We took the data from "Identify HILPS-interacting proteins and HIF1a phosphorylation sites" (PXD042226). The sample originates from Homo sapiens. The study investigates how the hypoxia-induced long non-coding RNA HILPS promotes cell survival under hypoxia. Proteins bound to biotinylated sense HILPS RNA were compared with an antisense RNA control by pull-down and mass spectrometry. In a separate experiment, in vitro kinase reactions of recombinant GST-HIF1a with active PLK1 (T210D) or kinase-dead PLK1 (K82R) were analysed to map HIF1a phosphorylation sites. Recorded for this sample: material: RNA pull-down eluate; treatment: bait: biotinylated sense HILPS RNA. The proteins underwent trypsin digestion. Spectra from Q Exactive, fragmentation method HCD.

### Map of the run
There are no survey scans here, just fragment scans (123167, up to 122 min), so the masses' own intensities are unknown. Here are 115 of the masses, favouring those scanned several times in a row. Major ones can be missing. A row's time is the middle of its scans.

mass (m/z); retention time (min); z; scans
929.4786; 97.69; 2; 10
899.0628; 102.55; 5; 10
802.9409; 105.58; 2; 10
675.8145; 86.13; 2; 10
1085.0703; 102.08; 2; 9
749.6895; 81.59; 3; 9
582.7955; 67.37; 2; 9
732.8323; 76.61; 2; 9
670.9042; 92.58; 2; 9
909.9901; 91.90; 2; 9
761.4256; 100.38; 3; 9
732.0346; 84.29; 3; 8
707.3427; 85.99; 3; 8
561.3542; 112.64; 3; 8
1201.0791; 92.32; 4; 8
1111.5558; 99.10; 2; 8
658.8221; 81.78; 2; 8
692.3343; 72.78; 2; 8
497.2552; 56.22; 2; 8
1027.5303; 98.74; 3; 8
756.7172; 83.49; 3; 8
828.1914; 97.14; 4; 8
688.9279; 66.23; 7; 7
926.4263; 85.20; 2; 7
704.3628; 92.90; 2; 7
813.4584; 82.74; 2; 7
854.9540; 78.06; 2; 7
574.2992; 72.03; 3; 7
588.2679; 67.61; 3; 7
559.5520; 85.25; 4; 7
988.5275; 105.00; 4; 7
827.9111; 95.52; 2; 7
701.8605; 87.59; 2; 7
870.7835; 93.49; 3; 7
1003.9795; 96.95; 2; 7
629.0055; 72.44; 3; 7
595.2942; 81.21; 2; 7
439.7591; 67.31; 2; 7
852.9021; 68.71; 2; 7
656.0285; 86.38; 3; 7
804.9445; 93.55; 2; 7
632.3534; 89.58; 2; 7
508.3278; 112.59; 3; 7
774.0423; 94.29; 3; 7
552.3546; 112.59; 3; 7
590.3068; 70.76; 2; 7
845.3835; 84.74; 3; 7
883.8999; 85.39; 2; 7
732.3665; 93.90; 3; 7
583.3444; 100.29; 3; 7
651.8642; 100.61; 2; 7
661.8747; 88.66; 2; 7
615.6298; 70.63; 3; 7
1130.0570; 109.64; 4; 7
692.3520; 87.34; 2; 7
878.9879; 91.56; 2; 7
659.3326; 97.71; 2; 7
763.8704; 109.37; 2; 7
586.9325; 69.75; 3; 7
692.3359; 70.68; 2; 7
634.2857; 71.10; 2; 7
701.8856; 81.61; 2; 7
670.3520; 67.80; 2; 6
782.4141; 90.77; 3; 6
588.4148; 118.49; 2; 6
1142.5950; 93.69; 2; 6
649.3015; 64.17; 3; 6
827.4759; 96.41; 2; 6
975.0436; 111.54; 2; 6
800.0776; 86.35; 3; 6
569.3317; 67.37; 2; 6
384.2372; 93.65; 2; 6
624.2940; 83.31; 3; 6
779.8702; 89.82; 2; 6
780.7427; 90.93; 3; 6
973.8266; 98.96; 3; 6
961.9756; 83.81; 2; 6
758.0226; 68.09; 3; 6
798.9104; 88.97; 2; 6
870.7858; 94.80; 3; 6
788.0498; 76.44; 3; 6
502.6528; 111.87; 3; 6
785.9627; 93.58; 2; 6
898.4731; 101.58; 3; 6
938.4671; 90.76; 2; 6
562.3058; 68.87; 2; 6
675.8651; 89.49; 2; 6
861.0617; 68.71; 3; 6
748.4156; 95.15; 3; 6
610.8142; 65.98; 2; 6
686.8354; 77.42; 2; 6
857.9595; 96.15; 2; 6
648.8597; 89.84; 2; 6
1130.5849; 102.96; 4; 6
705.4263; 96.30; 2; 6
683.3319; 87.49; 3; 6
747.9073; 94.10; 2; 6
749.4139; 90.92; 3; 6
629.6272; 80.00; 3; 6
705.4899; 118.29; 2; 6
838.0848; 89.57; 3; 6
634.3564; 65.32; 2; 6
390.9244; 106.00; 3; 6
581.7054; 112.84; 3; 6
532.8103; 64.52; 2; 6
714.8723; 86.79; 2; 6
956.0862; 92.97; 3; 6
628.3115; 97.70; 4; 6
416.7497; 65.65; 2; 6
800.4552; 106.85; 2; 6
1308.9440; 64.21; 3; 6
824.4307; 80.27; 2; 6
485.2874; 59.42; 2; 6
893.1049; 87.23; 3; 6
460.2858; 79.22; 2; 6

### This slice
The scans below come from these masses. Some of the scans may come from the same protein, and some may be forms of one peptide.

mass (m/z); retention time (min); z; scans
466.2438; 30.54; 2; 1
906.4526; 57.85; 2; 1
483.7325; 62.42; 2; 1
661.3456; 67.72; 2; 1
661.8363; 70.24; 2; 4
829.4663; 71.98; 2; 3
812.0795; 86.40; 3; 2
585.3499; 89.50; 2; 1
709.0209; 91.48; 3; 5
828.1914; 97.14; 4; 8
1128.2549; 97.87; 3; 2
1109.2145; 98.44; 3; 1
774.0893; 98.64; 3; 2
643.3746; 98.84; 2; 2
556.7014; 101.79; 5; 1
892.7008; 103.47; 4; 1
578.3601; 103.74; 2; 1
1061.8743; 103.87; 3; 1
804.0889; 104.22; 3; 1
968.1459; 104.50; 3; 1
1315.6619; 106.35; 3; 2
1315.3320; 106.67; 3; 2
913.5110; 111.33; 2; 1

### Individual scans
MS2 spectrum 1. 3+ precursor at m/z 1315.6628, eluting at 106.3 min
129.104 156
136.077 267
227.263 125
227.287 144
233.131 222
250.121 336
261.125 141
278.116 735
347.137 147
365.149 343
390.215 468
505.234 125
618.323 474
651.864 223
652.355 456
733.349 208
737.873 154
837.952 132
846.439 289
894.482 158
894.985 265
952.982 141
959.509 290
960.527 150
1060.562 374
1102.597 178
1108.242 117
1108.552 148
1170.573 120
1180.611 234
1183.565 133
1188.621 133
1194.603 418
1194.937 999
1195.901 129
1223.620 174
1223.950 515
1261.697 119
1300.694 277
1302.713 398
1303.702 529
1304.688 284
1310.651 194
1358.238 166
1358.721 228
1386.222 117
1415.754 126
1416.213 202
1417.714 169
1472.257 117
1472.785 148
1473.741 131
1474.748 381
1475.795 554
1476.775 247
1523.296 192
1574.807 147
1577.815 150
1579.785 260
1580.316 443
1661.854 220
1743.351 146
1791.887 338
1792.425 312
Suggested sequence: NYSPYYNTIDDLKDQIVDLTVGN[+0.9840]NKTLLDIDNTR [85%]
Source protein: Keratin, type I cytoskeletal 9 (KRT9, P35527) (or a close relative), a common contaminant
Ions assigned: 278.116 [b(2)] | 618.323 [y(5)] | 390.215 [y(3)] | 1302.713 [y(11)] | 1474.748 [y(13)] | 1060.562 [y(9)] | 365.149 [b(3)] | 250.121 [a(2)] | 959.509 [y(8)] | 846.439 [y(7)] | 136.077 [Y immonium] | 894.985 [y(16)^2 isotope] | 651.864 [y(11)^2] | 733.349 [y(6)] | 1417.714 [y(12)] | 894.482 [y(16)^2] | 737.873 [y(13)^2] | 347.137 [b(3)-H2O] | 837.952 [y(15)^2] | 505.234 [y(4)]

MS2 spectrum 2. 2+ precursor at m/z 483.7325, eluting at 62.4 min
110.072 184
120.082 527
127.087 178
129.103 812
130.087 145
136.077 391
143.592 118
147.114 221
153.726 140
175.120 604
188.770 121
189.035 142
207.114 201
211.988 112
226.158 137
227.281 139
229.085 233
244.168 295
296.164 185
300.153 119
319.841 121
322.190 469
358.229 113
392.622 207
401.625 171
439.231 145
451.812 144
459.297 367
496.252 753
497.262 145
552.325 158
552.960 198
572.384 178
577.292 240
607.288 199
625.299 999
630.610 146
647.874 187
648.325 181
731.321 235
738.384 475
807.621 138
Suggested sequence: [+42.0106]-GEIEGTYR [99%]
Source protein: FERM, ARHGEF and pleckstrin domain-containing protein 2 (FARP2, O94887)
Ions assigned: 625.299 [y(5)] | 496.252 [y(4)] | 175.120 [y(1)] | 738.384 [y(6)] | 136.077 [Y immonium] | 229.085 [b(2)] | 607.288 [y(5)-H2O] | 439.231 [y(3)]

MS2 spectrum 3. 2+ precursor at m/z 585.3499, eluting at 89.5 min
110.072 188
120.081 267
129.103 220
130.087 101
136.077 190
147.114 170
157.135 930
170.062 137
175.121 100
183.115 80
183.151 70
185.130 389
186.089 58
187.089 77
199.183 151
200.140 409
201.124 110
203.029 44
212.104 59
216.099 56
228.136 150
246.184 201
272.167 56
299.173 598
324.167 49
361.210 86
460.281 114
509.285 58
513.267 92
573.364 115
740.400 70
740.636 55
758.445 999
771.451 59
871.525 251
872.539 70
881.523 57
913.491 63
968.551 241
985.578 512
Suggested sequence: AINIGQLVDVK [99%]
Source protein: Protein RRP5 homolog (PDCD11, Q14690)
Ions assigned: 758.445 [y(7)] | 157.135 [a(2)] | 299.173 [b(3)] | 985.578 [y(9)] | 200.140 [int. IN-CO] | 185.130 [b(2)] | 871.525 [y(8)] | 968.551 [y(9)-NH3] | 129.103 [y(1)-H2O] | 246.184 [y(2)] | 147.114 [y(1)] | 228.136 [int. IN] | 573.364 [y(5)] | 460.281 [y(4)] | 130.087 [y(1)-NH3] | 361.210 [y(3)] | 186.089 [int. GQ]

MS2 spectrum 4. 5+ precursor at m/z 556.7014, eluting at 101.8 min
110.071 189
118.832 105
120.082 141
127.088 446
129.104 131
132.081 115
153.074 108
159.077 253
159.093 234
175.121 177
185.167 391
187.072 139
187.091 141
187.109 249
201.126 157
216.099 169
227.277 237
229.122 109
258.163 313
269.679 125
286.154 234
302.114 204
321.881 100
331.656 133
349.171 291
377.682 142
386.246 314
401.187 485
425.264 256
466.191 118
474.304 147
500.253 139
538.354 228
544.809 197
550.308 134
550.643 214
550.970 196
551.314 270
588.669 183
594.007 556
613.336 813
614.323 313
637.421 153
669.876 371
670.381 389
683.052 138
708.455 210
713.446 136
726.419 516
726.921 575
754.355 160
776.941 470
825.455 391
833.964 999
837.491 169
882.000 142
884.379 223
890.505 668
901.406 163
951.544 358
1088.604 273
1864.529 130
Suggested sequence: VWDVNTGEVLNTLIHHNEAVLHLR [99%]
Source protein: F-box/WD repeat-containing protein 11 (FBXW11, Q9UKB1)
Ions assigned: 833.964 [y(14)^2] | 613.336 [y(10)^2] | 890.505 [y(15)^2] | 726.921 [y(12)^2 isotope] | 594.007 [y(15)^3] | 726.419 [y(12)^2] | 401.187 [b(3)] | 776.941 [y(13)^2] | 825.455 [y(14)-NH3^2] | 670.381 [y(11)^2 isotope] | 669.876 [y(11)^2] | 951.544 [y(8)] | 258.163 [a(2)] | 1088.604 [y(9)] | 425.264 [y(3)] | 159.077 [int. TG] | 159.093 [W immonium] | 286.154 [b(2)] | 538.354 [y(4)] | 884.379 [b(8)-NH3] | 708.455 [y(6)] | 302.114 [int. WD] | 544.809 [y(9)^2] | 110.071 [H immonium] | 175.121 [y(1)] | 216.099 [int. NT] | 837.491 [y(7)] | 901.406 [b(8)] | 754.355 [b(7)-H2O] | 637.421 [y(5)] | 882.000 [y(15)-NH3^2] | 500.253 [b(4)] | 187.072 [int. GE] | 269.679 [y(4)^2]

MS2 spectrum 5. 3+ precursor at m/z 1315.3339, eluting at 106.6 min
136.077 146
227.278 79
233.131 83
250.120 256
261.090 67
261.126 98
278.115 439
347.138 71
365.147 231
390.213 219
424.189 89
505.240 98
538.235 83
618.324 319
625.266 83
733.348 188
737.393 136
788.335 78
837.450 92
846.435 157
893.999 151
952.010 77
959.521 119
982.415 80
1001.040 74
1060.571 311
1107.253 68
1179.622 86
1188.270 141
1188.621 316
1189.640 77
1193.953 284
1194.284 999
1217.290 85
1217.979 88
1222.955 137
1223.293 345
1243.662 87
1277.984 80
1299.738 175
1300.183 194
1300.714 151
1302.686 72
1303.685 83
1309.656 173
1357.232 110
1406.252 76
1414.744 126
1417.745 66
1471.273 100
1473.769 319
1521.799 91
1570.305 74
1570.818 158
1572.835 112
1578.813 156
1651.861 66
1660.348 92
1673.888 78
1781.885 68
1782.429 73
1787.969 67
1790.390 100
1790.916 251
Relative to scan 1, this peptide measures about 0.99 Da lighter. Shared peaks include scan 1's y(3), y(4), y(5), y(6), y(7), y(8), y(9) and y(11). Moved by the same mass, divided by the ion's charge: scan 1's y(13) to 1473.769, y(13)^2 to 737.393, y(15)^2 to 837.450, y(16)^2 to 893.999.
Suggested sequence: NYSPYYNTIDDLKDQIVDLTVGNNKTLLDIDNTR [99%]
Source protein: Keratin, type I cytoskeletal 9 (KRT9, P35527) (or a close relative), a common contaminant
Ions assigned: 1194.284 [y(31)^3 isotope] | 278.115 [b(2)] | 1223.293 [y(32)^3 isotope] | 1473.769 [y(13)] | 618.324 [y(5)] | 1060.571 [y(9)] | 1193.953 [y(31)^3] | 250.120 [a(2)] | 365.147 [b(3)] | 390.213 [y(3)] | 733.348 [y(6)] | 1299.738 [y(23)^2] | 1309.656 [p-NH3^3] | 1570.818 [y(28)-NH3^2 isotope] | 846.435 [y(7)] | 1578.813 [y(28)^2] | 893.999 [y(16)^2] | 136.077 [Y immonium] | 1222.955 [y(32)^3] | 737.393 [y(13)^2] | 1414.744 [y(25)^2] | 959.521 [y(8)] | 1572.835 [y(14)] | 1357.232 [y(24)^2] | 1471.273 [y(26)^2] | 261.126 [int. PY] | 505.240 [y(4)] | 1660.348 [y(29)^2] | 837.450 [y(15)^2] | 1521.799 [y(27)^2] | 424.189 [int. PYY] | 1303.685 [y(11) isotope] | 233.131 [int. PY-CO] | 538.235 [int. PYYN] | 625.266 [b(5)] | 788.335 [b(6)] | 1673.888 [y(15)] | 1406.252 [y(25)-NH3^2] | 1001.040 [y(18)^2] | 1570.305 [y(28)-NH3^2] | 1302.686 [y(11)] | 347.138 [b(3)-H2O] | 1781.885 [y(31)-NH3^2] | 261.090 [b(2)-NH3] | 1651.861 [y(29)-NH3^2]

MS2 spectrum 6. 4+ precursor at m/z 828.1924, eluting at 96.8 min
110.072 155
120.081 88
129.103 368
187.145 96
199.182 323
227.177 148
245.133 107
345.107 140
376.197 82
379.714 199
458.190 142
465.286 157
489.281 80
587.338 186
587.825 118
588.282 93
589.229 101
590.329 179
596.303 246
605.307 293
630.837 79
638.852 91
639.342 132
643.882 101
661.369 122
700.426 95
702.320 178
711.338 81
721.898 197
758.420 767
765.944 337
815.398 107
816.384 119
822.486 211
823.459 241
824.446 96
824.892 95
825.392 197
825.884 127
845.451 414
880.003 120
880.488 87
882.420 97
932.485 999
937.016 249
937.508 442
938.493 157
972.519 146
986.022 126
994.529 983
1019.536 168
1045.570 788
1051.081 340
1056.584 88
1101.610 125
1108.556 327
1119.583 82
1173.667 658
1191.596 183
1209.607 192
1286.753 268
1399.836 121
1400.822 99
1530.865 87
Suggested sequence: IITHPNFNGNTLDNDIMLIKLSSPATLNSR [99%]
Source protein: Trypsin (P00761, Sus scrofa), a common contaminant
Ions assigned: 932.485 [y(9)] | 994.529 [b(9)] | 1045.570 [y(10)] | 758.420 [y(7)] | 1173.667 [y(11)] | 845.451 [y(8)] | 1051.081 [y(19)^2] | 765.944 [y(14)^2] | 1108.556 [b(10)] | 199.182 [a(2)] | 605.307 [b(11)^2] | 1286.753 [y(12)] | 937.016 [y(17)^2] | 596.303 [b(11)-H2O^2] | 823.459 [b(7)] | 822.486 [y(15)^2] | 379.714 [y(7)^2] | 825.392 [b(15)-NH3^2] | 1209.607 [b(11)] | 587.338 [y(11)^2] | 1191.596 [b(11)-H2O] | 590.329 [y(5)] | 465.286 [b(4)] | 110.072 [H immonium] | 227.177 [b(2)] | 458.190 [int. LDND] | 345.107 [int. DND] | 986.022 [y(18)-NH3^2] | 1101.610 [y(20)^2] | 661.369 [y(6)] | 1399.836 [y(13)] | 880.003 [y(16)^2] | 245.133 [int. IM] | 643.882 [y(12)^2] | 700.426 [y(13)^2] | 824.892 [b(15)-H2O^2] | 120.081 [F immonium] | 1530.865 [y(14)] | 376.197 [y(3)] | 489.281 [y(4)]

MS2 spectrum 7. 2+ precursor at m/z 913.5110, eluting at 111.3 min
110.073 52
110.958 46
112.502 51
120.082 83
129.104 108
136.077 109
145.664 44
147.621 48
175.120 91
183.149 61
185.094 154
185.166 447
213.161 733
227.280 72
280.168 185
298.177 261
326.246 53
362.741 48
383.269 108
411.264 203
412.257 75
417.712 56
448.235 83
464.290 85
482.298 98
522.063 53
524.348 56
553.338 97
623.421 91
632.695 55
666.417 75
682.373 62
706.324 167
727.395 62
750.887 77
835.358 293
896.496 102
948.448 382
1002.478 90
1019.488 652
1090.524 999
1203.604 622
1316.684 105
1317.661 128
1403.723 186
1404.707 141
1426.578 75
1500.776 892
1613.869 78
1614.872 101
Suggested sequence: LVLPSLLAALEEESWR [99%]
Source protein: Stalled ribosome sensor GCN1 (GCN1, Q92616)
Ions assigned: 1090.524 [y(9)] | 1500.776 [y(13)] | 213.161 [b(2)] | 1019.488 [y(8)] | 1203.604 [y(10)] | 185.166 [a(2)] | 948.448 [y(7)] | 835.358 [y(6)] | 298.177 [int. LPS] | 411.264 [int. LPSL] | 1403.723 [y(12)] | 280.168 [int. LPS-H2O] | 706.324 [y(5)] | 185.094 [int. PS] | 1316.684 [y(11)] | 1614.872 [y(14) isotope] | 482.298 [int. PSLLA] | 553.338 [int. PSLLAA] | 623.421 [b(6)] | 175.120 [y(1)] | 1002.478 [y(8)-NH3] | 448.235 [y(3)] | 1613.869 [y(14)] | 750.887 [y(13)^2] | 326.246 [b(3)]

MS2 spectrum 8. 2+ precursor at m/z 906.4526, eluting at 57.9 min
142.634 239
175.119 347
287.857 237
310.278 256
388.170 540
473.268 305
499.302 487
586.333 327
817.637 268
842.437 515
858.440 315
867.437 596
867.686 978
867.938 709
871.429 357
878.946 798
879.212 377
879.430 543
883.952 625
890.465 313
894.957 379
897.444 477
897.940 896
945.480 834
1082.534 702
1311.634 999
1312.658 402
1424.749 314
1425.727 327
Suggested sequence: AGAGMITQHSSNASPINR [90%]
Source protein: SAFB-like transcription modulator (SLTM, Q9NWH9)
Ions assigned: 1311.634 [y(12)] | 897.940 [p-NH3^2] | 945.480 [y(9)] | 1082.534 [y(10)] | 388.170 [b(5)] | 499.302 [y(4)] | 897.444 [p-H2O^2] | 175.119 [y(1)] | 586.333 [y(5)] | 858.440 [y(8)] | 1424.749 [y(13)]

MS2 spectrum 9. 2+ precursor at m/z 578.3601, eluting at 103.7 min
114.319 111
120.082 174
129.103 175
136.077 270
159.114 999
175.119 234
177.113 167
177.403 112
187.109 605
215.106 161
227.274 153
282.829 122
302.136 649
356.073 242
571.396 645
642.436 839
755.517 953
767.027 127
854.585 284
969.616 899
Suggested sequence: SVDVLAGLLLR [99%]
Source protein: 3'-5' exoribonuclease HELZ2 (HELZ2, Q9BYK8)
Ions assigned: 159.114 [a(2)] | 755.517 [y(7)] | 969.616 [y(9)] | 642.436 [y(6)] | 302.136 [b(3)] | 571.396 [y(5)] | 187.109 [b(2)] | 854.585 [y(8)] | 175.119 [y(1)]

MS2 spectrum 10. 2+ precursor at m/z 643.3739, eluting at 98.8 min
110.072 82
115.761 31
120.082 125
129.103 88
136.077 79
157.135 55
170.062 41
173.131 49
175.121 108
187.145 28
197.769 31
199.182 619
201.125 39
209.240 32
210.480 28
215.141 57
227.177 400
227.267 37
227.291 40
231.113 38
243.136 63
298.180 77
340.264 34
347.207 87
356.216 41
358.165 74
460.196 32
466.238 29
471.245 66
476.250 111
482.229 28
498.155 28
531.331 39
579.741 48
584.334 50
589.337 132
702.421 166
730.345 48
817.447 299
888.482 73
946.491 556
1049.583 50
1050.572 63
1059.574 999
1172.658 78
Suggested sequence: IIIEDLLEATR [99%]
Source protein: Stalled ribosome sensor GCN1 (GCN1, Q92616)
Ions assigned: 1059.574 [y(9)] | 199.182 [a(2)] | 946.491 [y(8)] | 227.177 [b(2)] | 817.447 [y(7)] | 702.421 [y(6)] | 589.337 [y(5)] | 476.250 [y(4)] | 175.121 [y(1)] | 347.207 [y(3)] | 1172.658 [y(10)] | 358.165 [int. IED] | 243.136 [int. IE] | 215.141 [int. IE-CO] | 584.334 [b(5)] | 340.264 [b(3)]

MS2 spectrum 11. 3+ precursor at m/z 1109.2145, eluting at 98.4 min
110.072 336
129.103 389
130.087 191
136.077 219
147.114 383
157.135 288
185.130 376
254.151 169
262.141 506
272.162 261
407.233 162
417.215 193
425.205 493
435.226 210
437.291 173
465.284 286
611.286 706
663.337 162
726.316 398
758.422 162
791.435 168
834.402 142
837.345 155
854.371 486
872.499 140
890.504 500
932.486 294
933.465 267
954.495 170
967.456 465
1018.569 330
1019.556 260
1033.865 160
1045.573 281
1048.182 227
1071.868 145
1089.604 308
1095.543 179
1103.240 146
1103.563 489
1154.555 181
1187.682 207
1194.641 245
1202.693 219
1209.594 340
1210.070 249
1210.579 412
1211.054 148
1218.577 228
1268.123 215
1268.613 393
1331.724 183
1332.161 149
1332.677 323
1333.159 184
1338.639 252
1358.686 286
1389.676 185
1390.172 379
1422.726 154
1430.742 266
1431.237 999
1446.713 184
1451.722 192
Suggested sequence: LASYLDKVQALEEANNDLENKIQDWYDK [99%]
Source protein: Keratin, type I cytoskeletal 9 (KRT9, P35527) (or a close relative), a common contaminant
Ions assigned: 611.286 [y(4)] | 262.141 [y(2)] | 890.504 [b(8)] | 425.205 [y(3)] | 854.371 [y(6)] | 967.456 [y(7)] | 1210.579 [y(20)-NH3^2 isotope] | 726.316 [y(5)] | 129.103 [y(1)-H2O] | 147.114 [y(1)] | 1390.172 [y(23)^2 isotope] | 185.130 [b(2)] | 1209.594 [y(9)] | 1018.569 [b(9)] | 1089.604 [b(10)] | 157.135 [a(2)] | 272.162 [b(3)] | 1338.639 [y(10)] | 1210.070 [y(20)-NH3^2] | 1218.577 [y(20)^2] | 1202.693 [b(11)] | 136.077 [Y immonium] | 1268.123 [y(21)^2] | 435.226 [b(4)] | 417.215 [b(4)-H2O] | 1451.722 [y(11)] | 130.087 [y(1)-NH3] | 1389.676 [y(23)^2] | 1331.724 [b(12)] | 1154.555 [y(19)^2] | 1095.543 [y(8)] | 254.151 [b(3)-H2O] | 791.435 [b(7)] | 663.337 [b(6)] | 407.233 [a(4)] | 837.345 [y(6)-NH3] | 1332.161 [y(22)^2] | 872.499 [b(8)-H2O]

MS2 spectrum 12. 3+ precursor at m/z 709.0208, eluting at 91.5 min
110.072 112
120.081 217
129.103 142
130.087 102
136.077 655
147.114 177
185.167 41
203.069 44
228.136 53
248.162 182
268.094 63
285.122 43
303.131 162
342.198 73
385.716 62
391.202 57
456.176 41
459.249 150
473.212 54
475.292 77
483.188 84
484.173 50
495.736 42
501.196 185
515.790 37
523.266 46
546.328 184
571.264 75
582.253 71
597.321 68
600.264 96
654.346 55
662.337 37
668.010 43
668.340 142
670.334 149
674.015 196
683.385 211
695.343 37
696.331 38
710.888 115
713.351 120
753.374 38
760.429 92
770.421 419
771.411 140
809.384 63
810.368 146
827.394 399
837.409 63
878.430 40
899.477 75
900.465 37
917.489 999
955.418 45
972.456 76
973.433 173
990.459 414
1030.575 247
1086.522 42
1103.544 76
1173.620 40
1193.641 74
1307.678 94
Suggested sequence: unidentified

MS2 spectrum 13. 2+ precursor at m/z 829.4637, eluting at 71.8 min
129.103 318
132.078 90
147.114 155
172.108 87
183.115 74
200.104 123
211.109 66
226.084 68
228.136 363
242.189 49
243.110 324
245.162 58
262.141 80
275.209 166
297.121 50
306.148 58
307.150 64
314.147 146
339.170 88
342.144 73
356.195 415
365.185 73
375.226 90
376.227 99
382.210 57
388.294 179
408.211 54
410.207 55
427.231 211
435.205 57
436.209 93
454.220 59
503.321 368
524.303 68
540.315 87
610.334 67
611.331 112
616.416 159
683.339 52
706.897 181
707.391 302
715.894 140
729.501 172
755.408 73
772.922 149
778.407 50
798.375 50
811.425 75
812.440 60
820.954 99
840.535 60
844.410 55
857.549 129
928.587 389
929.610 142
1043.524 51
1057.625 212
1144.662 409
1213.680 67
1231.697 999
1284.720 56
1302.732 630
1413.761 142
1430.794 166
Suggested sequence: INQQENSLTLEKLK [90%]
Source protein: Centromere protein F (CENPF, P49454)
Ions assigned: 1302.732 [y(11)] | 356.195 [b(3)] | 228.136 [b(2)] | 129.103 [y(1)-H2O] | 707.391 [y(12)-NH3^2] | 706.897 [y(12)-H2O^2] | 388.294 [y(3)] | 1430.794 [y(12)] | 147.114 [y(1)] | 772.922 [y(13)^2] | 1413.761 [y(12)-NH3] | 715.894 [y(12)^2] | 820.954 [p-NH3^2] | 339.170 [b(3)-NH3] | 211.109 [b(2)-NH3] | 1284.720 [y(11)-H2O] | 242.189 [y(2)-H2O]

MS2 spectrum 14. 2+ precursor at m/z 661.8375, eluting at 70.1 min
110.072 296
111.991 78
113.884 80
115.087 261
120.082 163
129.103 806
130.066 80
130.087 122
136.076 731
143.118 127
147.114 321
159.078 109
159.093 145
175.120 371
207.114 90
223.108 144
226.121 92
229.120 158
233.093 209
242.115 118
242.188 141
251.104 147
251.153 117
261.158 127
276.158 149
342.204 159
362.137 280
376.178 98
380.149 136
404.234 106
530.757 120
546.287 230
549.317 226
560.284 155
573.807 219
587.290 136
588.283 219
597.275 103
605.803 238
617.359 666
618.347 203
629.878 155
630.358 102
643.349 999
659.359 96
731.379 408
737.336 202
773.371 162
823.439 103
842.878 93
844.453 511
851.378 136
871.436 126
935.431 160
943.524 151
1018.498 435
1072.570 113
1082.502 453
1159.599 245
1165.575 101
Suggested sequence: YSQ[+0.9840]VLANGLDNK [99%]
Source protein: Small ribosomal subunit protein uS13 (RPS18, P62269)
Ions assigned: 129.103 [y(1)-H2O] | 136.076 [Y immonium] | 844.453 [y(8)] | 731.379 [y(7)] | 147.114 [y(1)] | 362.137 [b(3)-H2O] | 1159.599 [y(11)] | 546.287 [y(5)] | 233.093 [b(2)-H2O] | 342.204 [int. Q[+0.9840]VL] | 943.524 [y(9)] | 251.104 [b(2)] | 223.108 [a(2)] | 380.149 [b(3)] | 261.158 [y(2)] | 130.087 [y(1)-NH3] | 1072.570 [y(10)] | 376.178 [y(3)]

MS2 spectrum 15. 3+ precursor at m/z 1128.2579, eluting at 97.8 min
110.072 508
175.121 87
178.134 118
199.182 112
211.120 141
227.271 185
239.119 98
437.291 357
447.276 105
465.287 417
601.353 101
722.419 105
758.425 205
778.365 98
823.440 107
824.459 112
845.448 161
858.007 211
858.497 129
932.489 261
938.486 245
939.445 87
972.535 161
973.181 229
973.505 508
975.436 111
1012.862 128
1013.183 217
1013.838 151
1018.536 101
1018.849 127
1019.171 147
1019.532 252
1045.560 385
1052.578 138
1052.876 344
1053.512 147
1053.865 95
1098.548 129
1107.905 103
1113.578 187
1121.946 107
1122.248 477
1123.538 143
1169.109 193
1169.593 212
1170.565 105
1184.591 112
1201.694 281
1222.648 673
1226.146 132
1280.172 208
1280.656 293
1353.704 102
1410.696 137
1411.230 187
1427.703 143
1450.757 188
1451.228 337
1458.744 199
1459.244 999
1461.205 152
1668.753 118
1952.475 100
Suggested sequence: IITHPNFNGNTLDNDIM[+15.9949]LIK[+57.0215]LSSPATLNSR [15%]; else IITHPNFNGNTLDND[+57.0215]IM[+15.9949]LIKLSSPATLNSR [10%]; else IITHPNFNGNTLD[+57.0215]NDIM[+15.9949]LIKLSSPATLNSR [10%]
The site of the modification is ambiguous.
Source protein: Trypsin (P00761, Sus scrofa), a common contaminant, if the peptide is right
Ions assigned, taking the likeliest candidate: 110.072 [H immonium] | 973.505 [y(17)^2] | 1122.248 [p-H2O^3] | 465.287 [b(4)] | 1045.560 [y(10)] | 437.291 [a(4)] | 1451.228 [y(26)-NH3^2] | 1280.656 [y(23)^2] | 932.489 [y(9)] | 1169.593 [b(20)^2] | 758.425 [y(7)] | 1450.757 [y(26)-H2O^2] | 1411.230 [y(25)^2] | 845.448 [y(8)] | 1226.146 [b(21)^2] | 199.182 [a(2)] | 823.440 [b(7)] | 447.276 [b(4)-H2O] | 175.121 [y(1)]

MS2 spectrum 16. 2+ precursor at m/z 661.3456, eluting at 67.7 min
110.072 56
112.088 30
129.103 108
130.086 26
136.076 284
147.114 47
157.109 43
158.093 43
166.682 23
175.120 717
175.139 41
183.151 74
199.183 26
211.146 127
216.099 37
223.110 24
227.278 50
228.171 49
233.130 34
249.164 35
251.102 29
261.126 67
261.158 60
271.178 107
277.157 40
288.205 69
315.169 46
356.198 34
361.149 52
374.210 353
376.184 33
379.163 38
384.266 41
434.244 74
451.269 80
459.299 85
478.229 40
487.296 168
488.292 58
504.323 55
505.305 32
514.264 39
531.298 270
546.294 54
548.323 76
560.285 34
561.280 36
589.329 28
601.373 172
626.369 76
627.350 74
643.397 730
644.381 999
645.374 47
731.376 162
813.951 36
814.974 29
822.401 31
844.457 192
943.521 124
Compared with scan 14, this peptide measures about 0.98 Da lighter. Shared peaks include that scan's b(2), y(1), y(2), y(3), y(5), y(7), y(8) and y(9). Shifted by that mass: scan 14's b(3) to 379.163.
Suggested sequence: YSQVLANGLDNK [99%]
Source protein: Small ribosomal subunit protein uS13 (RPS18, P62269)
Ions assigned: 136.076 [Y immonium] | 844.457 [y(8)] | 731.376 [y(7)] | 943.521 [y(9)] | 129.103 [y(1)-H2O] | 261.158 [y(2)] | 546.294 [y(5)] | 361.149 [b(3)-H2O] | 147.114 [y(1)] | 478.229 [b(4)] | 379.163 [b(3)] | 376.184 [y(3)] | 251.102 [b(2)] | 130.086 [y(1)-NH3] | 223.110 [a(2)]

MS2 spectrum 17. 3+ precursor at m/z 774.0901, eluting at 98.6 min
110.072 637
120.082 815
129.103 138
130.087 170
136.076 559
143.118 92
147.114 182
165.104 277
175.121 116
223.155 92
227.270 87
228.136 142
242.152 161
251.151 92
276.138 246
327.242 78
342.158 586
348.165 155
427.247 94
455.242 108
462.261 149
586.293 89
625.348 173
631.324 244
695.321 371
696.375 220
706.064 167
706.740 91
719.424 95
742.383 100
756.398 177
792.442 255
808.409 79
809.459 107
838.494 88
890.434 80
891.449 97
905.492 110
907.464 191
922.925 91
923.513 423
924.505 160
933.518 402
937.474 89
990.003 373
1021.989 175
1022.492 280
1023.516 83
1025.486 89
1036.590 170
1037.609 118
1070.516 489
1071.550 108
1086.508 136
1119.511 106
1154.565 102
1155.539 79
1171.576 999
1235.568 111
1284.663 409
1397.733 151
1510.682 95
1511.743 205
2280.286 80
Suggested sequence: FGHLGLAINLITYDDRFNLK [99%]
Source protein: Probable ATP-dependent RNA helicase DDX6 (DDX6, P26196)
Ions assigned: 1171.576 [y(9)] | 120.082 [F immonium] | 110.072 [H immonium] | 342.158 [b(3)] | 136.076 [Y immonium] | 1070.516 [y(8)] | 923.513 [b(9)] | 1284.663 [y(10)] | 933.518 [y(16)^2] | 792.442 [y(6)] | 696.375 [b(7)] | 907.464 [y(7)] | 147.114 [y(1)] | 756.398 [y(12)^2] | 625.348 [b(6)] | 130.087 [y(1)-NH3] | 1036.590 [b(10)] | 706.064 [y(18)^3] | 242.152 [int. GLA] | 924.505 [y(16)-H2O^2] | 1397.733 [y(11)] | 462.261 [b(9)^2] | 228.136 [int. IN] | 129.103 [y(1)-H2O] | 905.492 [b(9)-H2O] | 455.242 [b(4)] | 809.459 [b(8)] | 1154.565 [y(9)-NH3] | 427.247 [a(4)] | 251.151 [int. HL] | 223.155 [int. HL-CO] | 586.293 [y(9)^2] | 890.434 [y(7)-NH3]

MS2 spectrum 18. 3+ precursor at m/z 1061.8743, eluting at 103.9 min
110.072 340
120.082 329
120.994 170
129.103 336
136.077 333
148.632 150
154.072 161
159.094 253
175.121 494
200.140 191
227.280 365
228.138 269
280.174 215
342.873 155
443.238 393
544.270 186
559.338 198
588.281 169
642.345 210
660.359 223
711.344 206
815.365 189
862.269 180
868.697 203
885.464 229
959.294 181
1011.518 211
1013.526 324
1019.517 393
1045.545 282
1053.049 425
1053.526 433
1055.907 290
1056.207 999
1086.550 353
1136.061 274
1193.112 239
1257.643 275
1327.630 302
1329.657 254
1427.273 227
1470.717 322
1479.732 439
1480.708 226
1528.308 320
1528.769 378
Suggested sequence: KPSETQELVQ[+0.9840]QVLSLATQDSDNPDLRDR [25%]; else KPSETQELVQQVLSLATQ[+0.9840]DSDNPDLRDR [25%]; else KPSETQELVQQ[+0.9840]VLSLATQDSDNPDLRDR [20%]; else KPSETQ[+0.9840]ELVQQVLSLATQDSDNPDLRDR [10%]
The site of the modification is ambiguous.
Source protein: AP-2 complex subunit beta (AP2B1, P63010), if the peptide is right
Ions assigned, taking the likeliest candidate: 1056.207 [p-NH3^3] | 175.121 [y(1)] | 1479.732 [y(26)^2] | 443.238 [y(7)^2] | 1086.550 [y(19)^2] | 1013.526 [y(18)-NH3^2] | 1470.717 [y(26)-H2O^2] | 1136.061 [y(20)^2] | 885.464 [y(7)] | 280.174 [y(4)^2] | 559.338 [y(4)] | 544.270 [y(9)^2]

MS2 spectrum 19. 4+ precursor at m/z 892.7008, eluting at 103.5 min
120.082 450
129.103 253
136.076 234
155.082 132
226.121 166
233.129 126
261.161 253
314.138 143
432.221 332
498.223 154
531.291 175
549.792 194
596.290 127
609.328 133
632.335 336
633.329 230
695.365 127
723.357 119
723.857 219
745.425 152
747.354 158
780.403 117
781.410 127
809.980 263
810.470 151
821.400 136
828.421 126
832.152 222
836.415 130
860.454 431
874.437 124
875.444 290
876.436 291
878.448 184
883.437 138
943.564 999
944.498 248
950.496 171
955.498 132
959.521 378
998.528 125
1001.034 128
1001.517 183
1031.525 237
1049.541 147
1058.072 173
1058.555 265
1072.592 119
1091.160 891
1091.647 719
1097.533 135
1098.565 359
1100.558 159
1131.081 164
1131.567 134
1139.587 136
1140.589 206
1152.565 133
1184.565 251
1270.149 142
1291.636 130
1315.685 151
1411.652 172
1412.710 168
Suggested sequence: GPAAIQKNYSPYYNTIDDLKDQIVDLTVGNNK [90%]
Source protein: Keratin, type I cytoskeletal 9 (KRT9, P35527) (or a close relative), a common contaminant
Ions assigned: 860.454 [y(8)] | 959.521 [y(9)] | 632.335 [y(6)] | 432.221 [y(4)] | 129.103 [y(1)-H2O] | 1184.565 [b(21)^2] | 136.076 [Y immonium] | 878.448 [y(31)^4] | 531.291 [y(5)] | 950.496 [y(17)^2] | 226.121 [b(3)] | 1131.081 [y(20)-NH3^2] | 745.425 [y(7)] | 1315.685 [y(12)] | 1049.541 [y(19)-NH3^2] | 1139.587 [y(20)^2] | 155.082 [b(2)] | 1001.034 [y(18)^2] | 1072.592 [y(10)]

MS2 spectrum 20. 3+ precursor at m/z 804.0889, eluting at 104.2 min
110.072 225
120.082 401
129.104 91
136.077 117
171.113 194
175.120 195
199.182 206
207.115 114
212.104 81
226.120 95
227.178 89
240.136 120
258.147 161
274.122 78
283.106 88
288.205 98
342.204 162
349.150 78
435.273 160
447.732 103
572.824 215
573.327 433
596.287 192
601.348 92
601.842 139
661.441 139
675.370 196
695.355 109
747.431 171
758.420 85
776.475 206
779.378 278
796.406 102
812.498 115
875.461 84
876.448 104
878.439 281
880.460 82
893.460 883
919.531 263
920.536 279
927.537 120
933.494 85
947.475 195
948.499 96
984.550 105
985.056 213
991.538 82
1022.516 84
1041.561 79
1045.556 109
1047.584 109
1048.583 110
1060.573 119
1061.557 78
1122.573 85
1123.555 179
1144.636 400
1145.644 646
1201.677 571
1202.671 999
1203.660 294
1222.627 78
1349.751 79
Suggested sequence: LLDFGSLSNLQVTQ[+0.9840]PTVGMNFK [95%]
Source protein: Small ribosomal subunit protein eS17 (RPS17, P08708)
Ions assigned: 893.460 [y(8)] | 120.082 [F immonium] | 779.378 [y(7)-NH3] | 199.182 [a(2)] | 947.475 [b(9)] | 596.287 [y(5)] | 1123.555 [y(10)] | 342.204 [b(3)] | 258.147 [int. GSL] | 240.136 [int. GSL-H2O] | 1060.573 [b(10)] | 695.355 [y(6)] | 876.448 [y(8)-NH3] | 796.406 [y(7)] | 129.104 [y(1)-H2O] | 227.178 [b(2)] | 875.461 [y(8)-H2O] | 1022.516 [y(9)] | 880.460 [y(16)-H2O^2] | 1222.627 [y(11)]

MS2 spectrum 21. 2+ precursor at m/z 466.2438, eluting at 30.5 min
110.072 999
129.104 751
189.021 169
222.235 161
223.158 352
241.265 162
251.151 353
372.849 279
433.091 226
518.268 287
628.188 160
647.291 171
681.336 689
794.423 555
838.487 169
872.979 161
Suggested sequence: HLYQNTR [98%]
Source protein: Zinc finger and BTB domain-containing protein 1 (ZBTB1, Q9Y2K1)
Ions assigned: 110.072 [H immonium] | 681.336 [y(5)] | 794.423 [y(6)] | 251.151 [b(2)] | 223.158 [a(2)] | 518.268 [y(4)]

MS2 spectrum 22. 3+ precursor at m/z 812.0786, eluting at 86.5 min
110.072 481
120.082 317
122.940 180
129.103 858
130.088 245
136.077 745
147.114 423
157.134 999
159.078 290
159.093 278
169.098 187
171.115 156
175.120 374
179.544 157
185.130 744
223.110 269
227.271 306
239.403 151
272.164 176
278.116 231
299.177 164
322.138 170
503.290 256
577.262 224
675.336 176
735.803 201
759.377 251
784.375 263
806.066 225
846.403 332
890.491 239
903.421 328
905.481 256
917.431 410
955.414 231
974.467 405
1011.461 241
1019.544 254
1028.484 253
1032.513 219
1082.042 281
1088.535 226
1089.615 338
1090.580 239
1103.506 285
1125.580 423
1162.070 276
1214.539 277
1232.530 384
Compared with scan 11, this peptide measures about 891.41 Da lighter. The peaks in common include that scan's b(2), b(3), b(8), b(10) and y(1).
Suggested sequence: LASYLDKVQALEEANND[+57.0215]LENK [55%]; else LASYLDKVQALEE[+57.0215]ANNDLENK [10%]; else LASYLDKVQALEEANNDLE[+57.0215]NK [10%]
The site of the modification is ambiguous.
Source protein: Keratin, type I cytoskeletal 9 (KRT9, P35527) (or a close relative), a common contaminant, if the peptide is right
Ions assigned, taking the likeliest candidate: 157.134 [a(2)] | 129.103 [y(1)-H2O] | 136.077 [Y immonium] | 185.130 [b(2)] | 147.114 [y(1)] | 1125.580 [y(19)^2] | 974.467 [y(8)] | 1232.530 [y(10)] | 1089.615 [b(10)] | 903.421 [y(7)] | 159.078 [int. AS] | 1103.506 [y(9)] | 1082.042 [y(18)^2] | 1214.539 [y(10)-H2O] | 503.290 [y(4)] | 130.088 [y(1)-NH3] | 890.491 [b(8)] | 806.066 [p-H2O^3] | 675.336 [y(5)] | 272.164 [b(3)] | 299.177 [int. VQA]

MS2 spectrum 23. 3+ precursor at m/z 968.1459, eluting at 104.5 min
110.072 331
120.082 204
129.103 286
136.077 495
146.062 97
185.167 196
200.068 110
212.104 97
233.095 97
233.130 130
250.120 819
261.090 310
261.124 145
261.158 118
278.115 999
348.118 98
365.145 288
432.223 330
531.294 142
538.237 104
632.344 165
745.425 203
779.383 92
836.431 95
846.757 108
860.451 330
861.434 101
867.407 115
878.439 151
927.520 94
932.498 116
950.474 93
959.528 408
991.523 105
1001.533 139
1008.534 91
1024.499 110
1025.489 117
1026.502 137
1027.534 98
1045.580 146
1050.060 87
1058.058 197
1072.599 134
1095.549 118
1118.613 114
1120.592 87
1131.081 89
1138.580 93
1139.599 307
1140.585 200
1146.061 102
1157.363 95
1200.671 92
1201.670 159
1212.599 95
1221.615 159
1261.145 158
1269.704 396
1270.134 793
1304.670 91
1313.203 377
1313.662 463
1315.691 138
Against scan 19, the neutral mass is about 665.36 Da lighter. Shared peaks include that scan's y(5), y(6), y(7), y(8), y(9), y(10), y(12) and y(20)^2.
Suggested sequence: NYSPYYNTIDDLKDQIVDLTVGNNK [99%]
Source protein: Keratin, type I cytoskeletal 9 (KRT9, P35527) (or a close relative), a common contaminant
Ions assigned: 278.115 [b(2)] | 250.120 [a(2)] | 136.077 [Y immonium] | 959.528 [y(9)] | 432.223 [y(4)] | 860.451 [y(8)] | 261.090 [b(2)-NH3] | 1139.599 [y(20)^2] | 365.145 [b(3)] | 129.103 [y(1)-H2O] | 745.425 [y(7)] | 1058.058 [y(19)^2] | 632.344 [y(6)] | 1261.145 [y(22)-NH3^2] | 261.124 [int. PY] | 531.294 [y(5)] | 1315.691 [y(12)] | 1072.599 [y(10)] | 233.130 [int. PY-CO] | 261.158 [y(2)] | 538.237 [int. PYYN] | 348.118 [b(3)-NH3] | 1212.599 [y(21)-NH3^2] | 1200.671 [y(11)] | 1304.670 [y(23)-NH3^2] | 1131.081 [y(20)-NH3^2]

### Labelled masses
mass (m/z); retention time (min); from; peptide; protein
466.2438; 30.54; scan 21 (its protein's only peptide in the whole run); HLYQNTR; ZBTB1 (rests on one peptide)
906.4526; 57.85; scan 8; AGAGMITQHSSNASPINR; SLTM
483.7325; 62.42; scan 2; [+42.0106]-GEIEGTYR; FARP2
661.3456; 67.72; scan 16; YSQVLANGLDNK; RPS18
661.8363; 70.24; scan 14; YSQ[+0.9840]VLANGLDNK; RPS18
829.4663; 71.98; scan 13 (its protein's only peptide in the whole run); INQQENSLTLEKLK; CENPF (rests on one peptide)
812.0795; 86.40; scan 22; LASYLDKVQALEEANND[+57.0215]LENK (uncertain); KRT9 (or a close relative), a contaminant, if the peptide is right
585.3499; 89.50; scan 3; AINIGQLVDVK; PDCD11
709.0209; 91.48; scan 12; unknown; -
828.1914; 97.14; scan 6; IITHPNFNGNTLDNDIMLIKLSSPATLNSR; Trypsin (P00761) of Sus scrofa, a contaminant
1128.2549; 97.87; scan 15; IITHPNFNGNTLDNDIM[+15.9949]LIK[+57.0215]LSSPATLNSR (only a guess); Trypsin (P00761) of Sus scrofa, a contaminant, if the peptide is right
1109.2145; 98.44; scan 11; LASYLDKVQALEEANNDLENKIQDWYDK; KRT9 (or a close relative), a contaminant
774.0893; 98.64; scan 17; FGHLGLAINLITYDDRFNLK; DDX6
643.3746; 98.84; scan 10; IIIEDLLEATR; GCN1
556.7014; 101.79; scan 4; VWDVNTGEVLNTLIHHNEAVLHLR; FBXW11
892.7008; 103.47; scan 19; GPAAIQKNYSPYYNTIDDLKDQIVDLTVGNNK; KRT9 (or a close relative), a contaminant
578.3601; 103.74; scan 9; SVDVLAGLLLR; HELZ2
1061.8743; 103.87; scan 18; KPSETQELVQ[+0.9840]QVLSLATQDSDNPDLRDR (only a guess); AP2B1, if the peptide is right
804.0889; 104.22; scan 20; LLDFGSLSNLQVTQ[+0.9840]PTVGMNFK; RPS17
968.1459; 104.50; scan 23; NYSPYYNTIDDLKDQIVDLTVGNNK; KRT9 (or a close relative), a contaminant
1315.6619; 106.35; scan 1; NYSPYYNTIDDLKDQIVDLTVGN[+0.9840]NKTLLDIDNTR; KRT9 (or a close relative), a contaminant
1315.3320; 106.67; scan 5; NYSPYYNTIDDLKDQIVDLTVGNNKTLLDIDNTR; KRT9 (or a close relative), a contaminant
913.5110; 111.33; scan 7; LVLPSLLAALEEESWR; GCN1

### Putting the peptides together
- Scans 1, 5, 11, 19 and 23: 4 peptides of Keratin, type I cytoskeletal 9 (KRT9, P35527), a common contaminant. These scans cover residues 164-191 and 193-233 of its 623 residues. Scan 22 may belong here too.
- Scans 7 and 10: 2 peptides of Stalled ribosome sensor GCN1 (GCN1, Q92616). These scans cover residues 1497-1512 and 2151-2161 of its 2671 residues.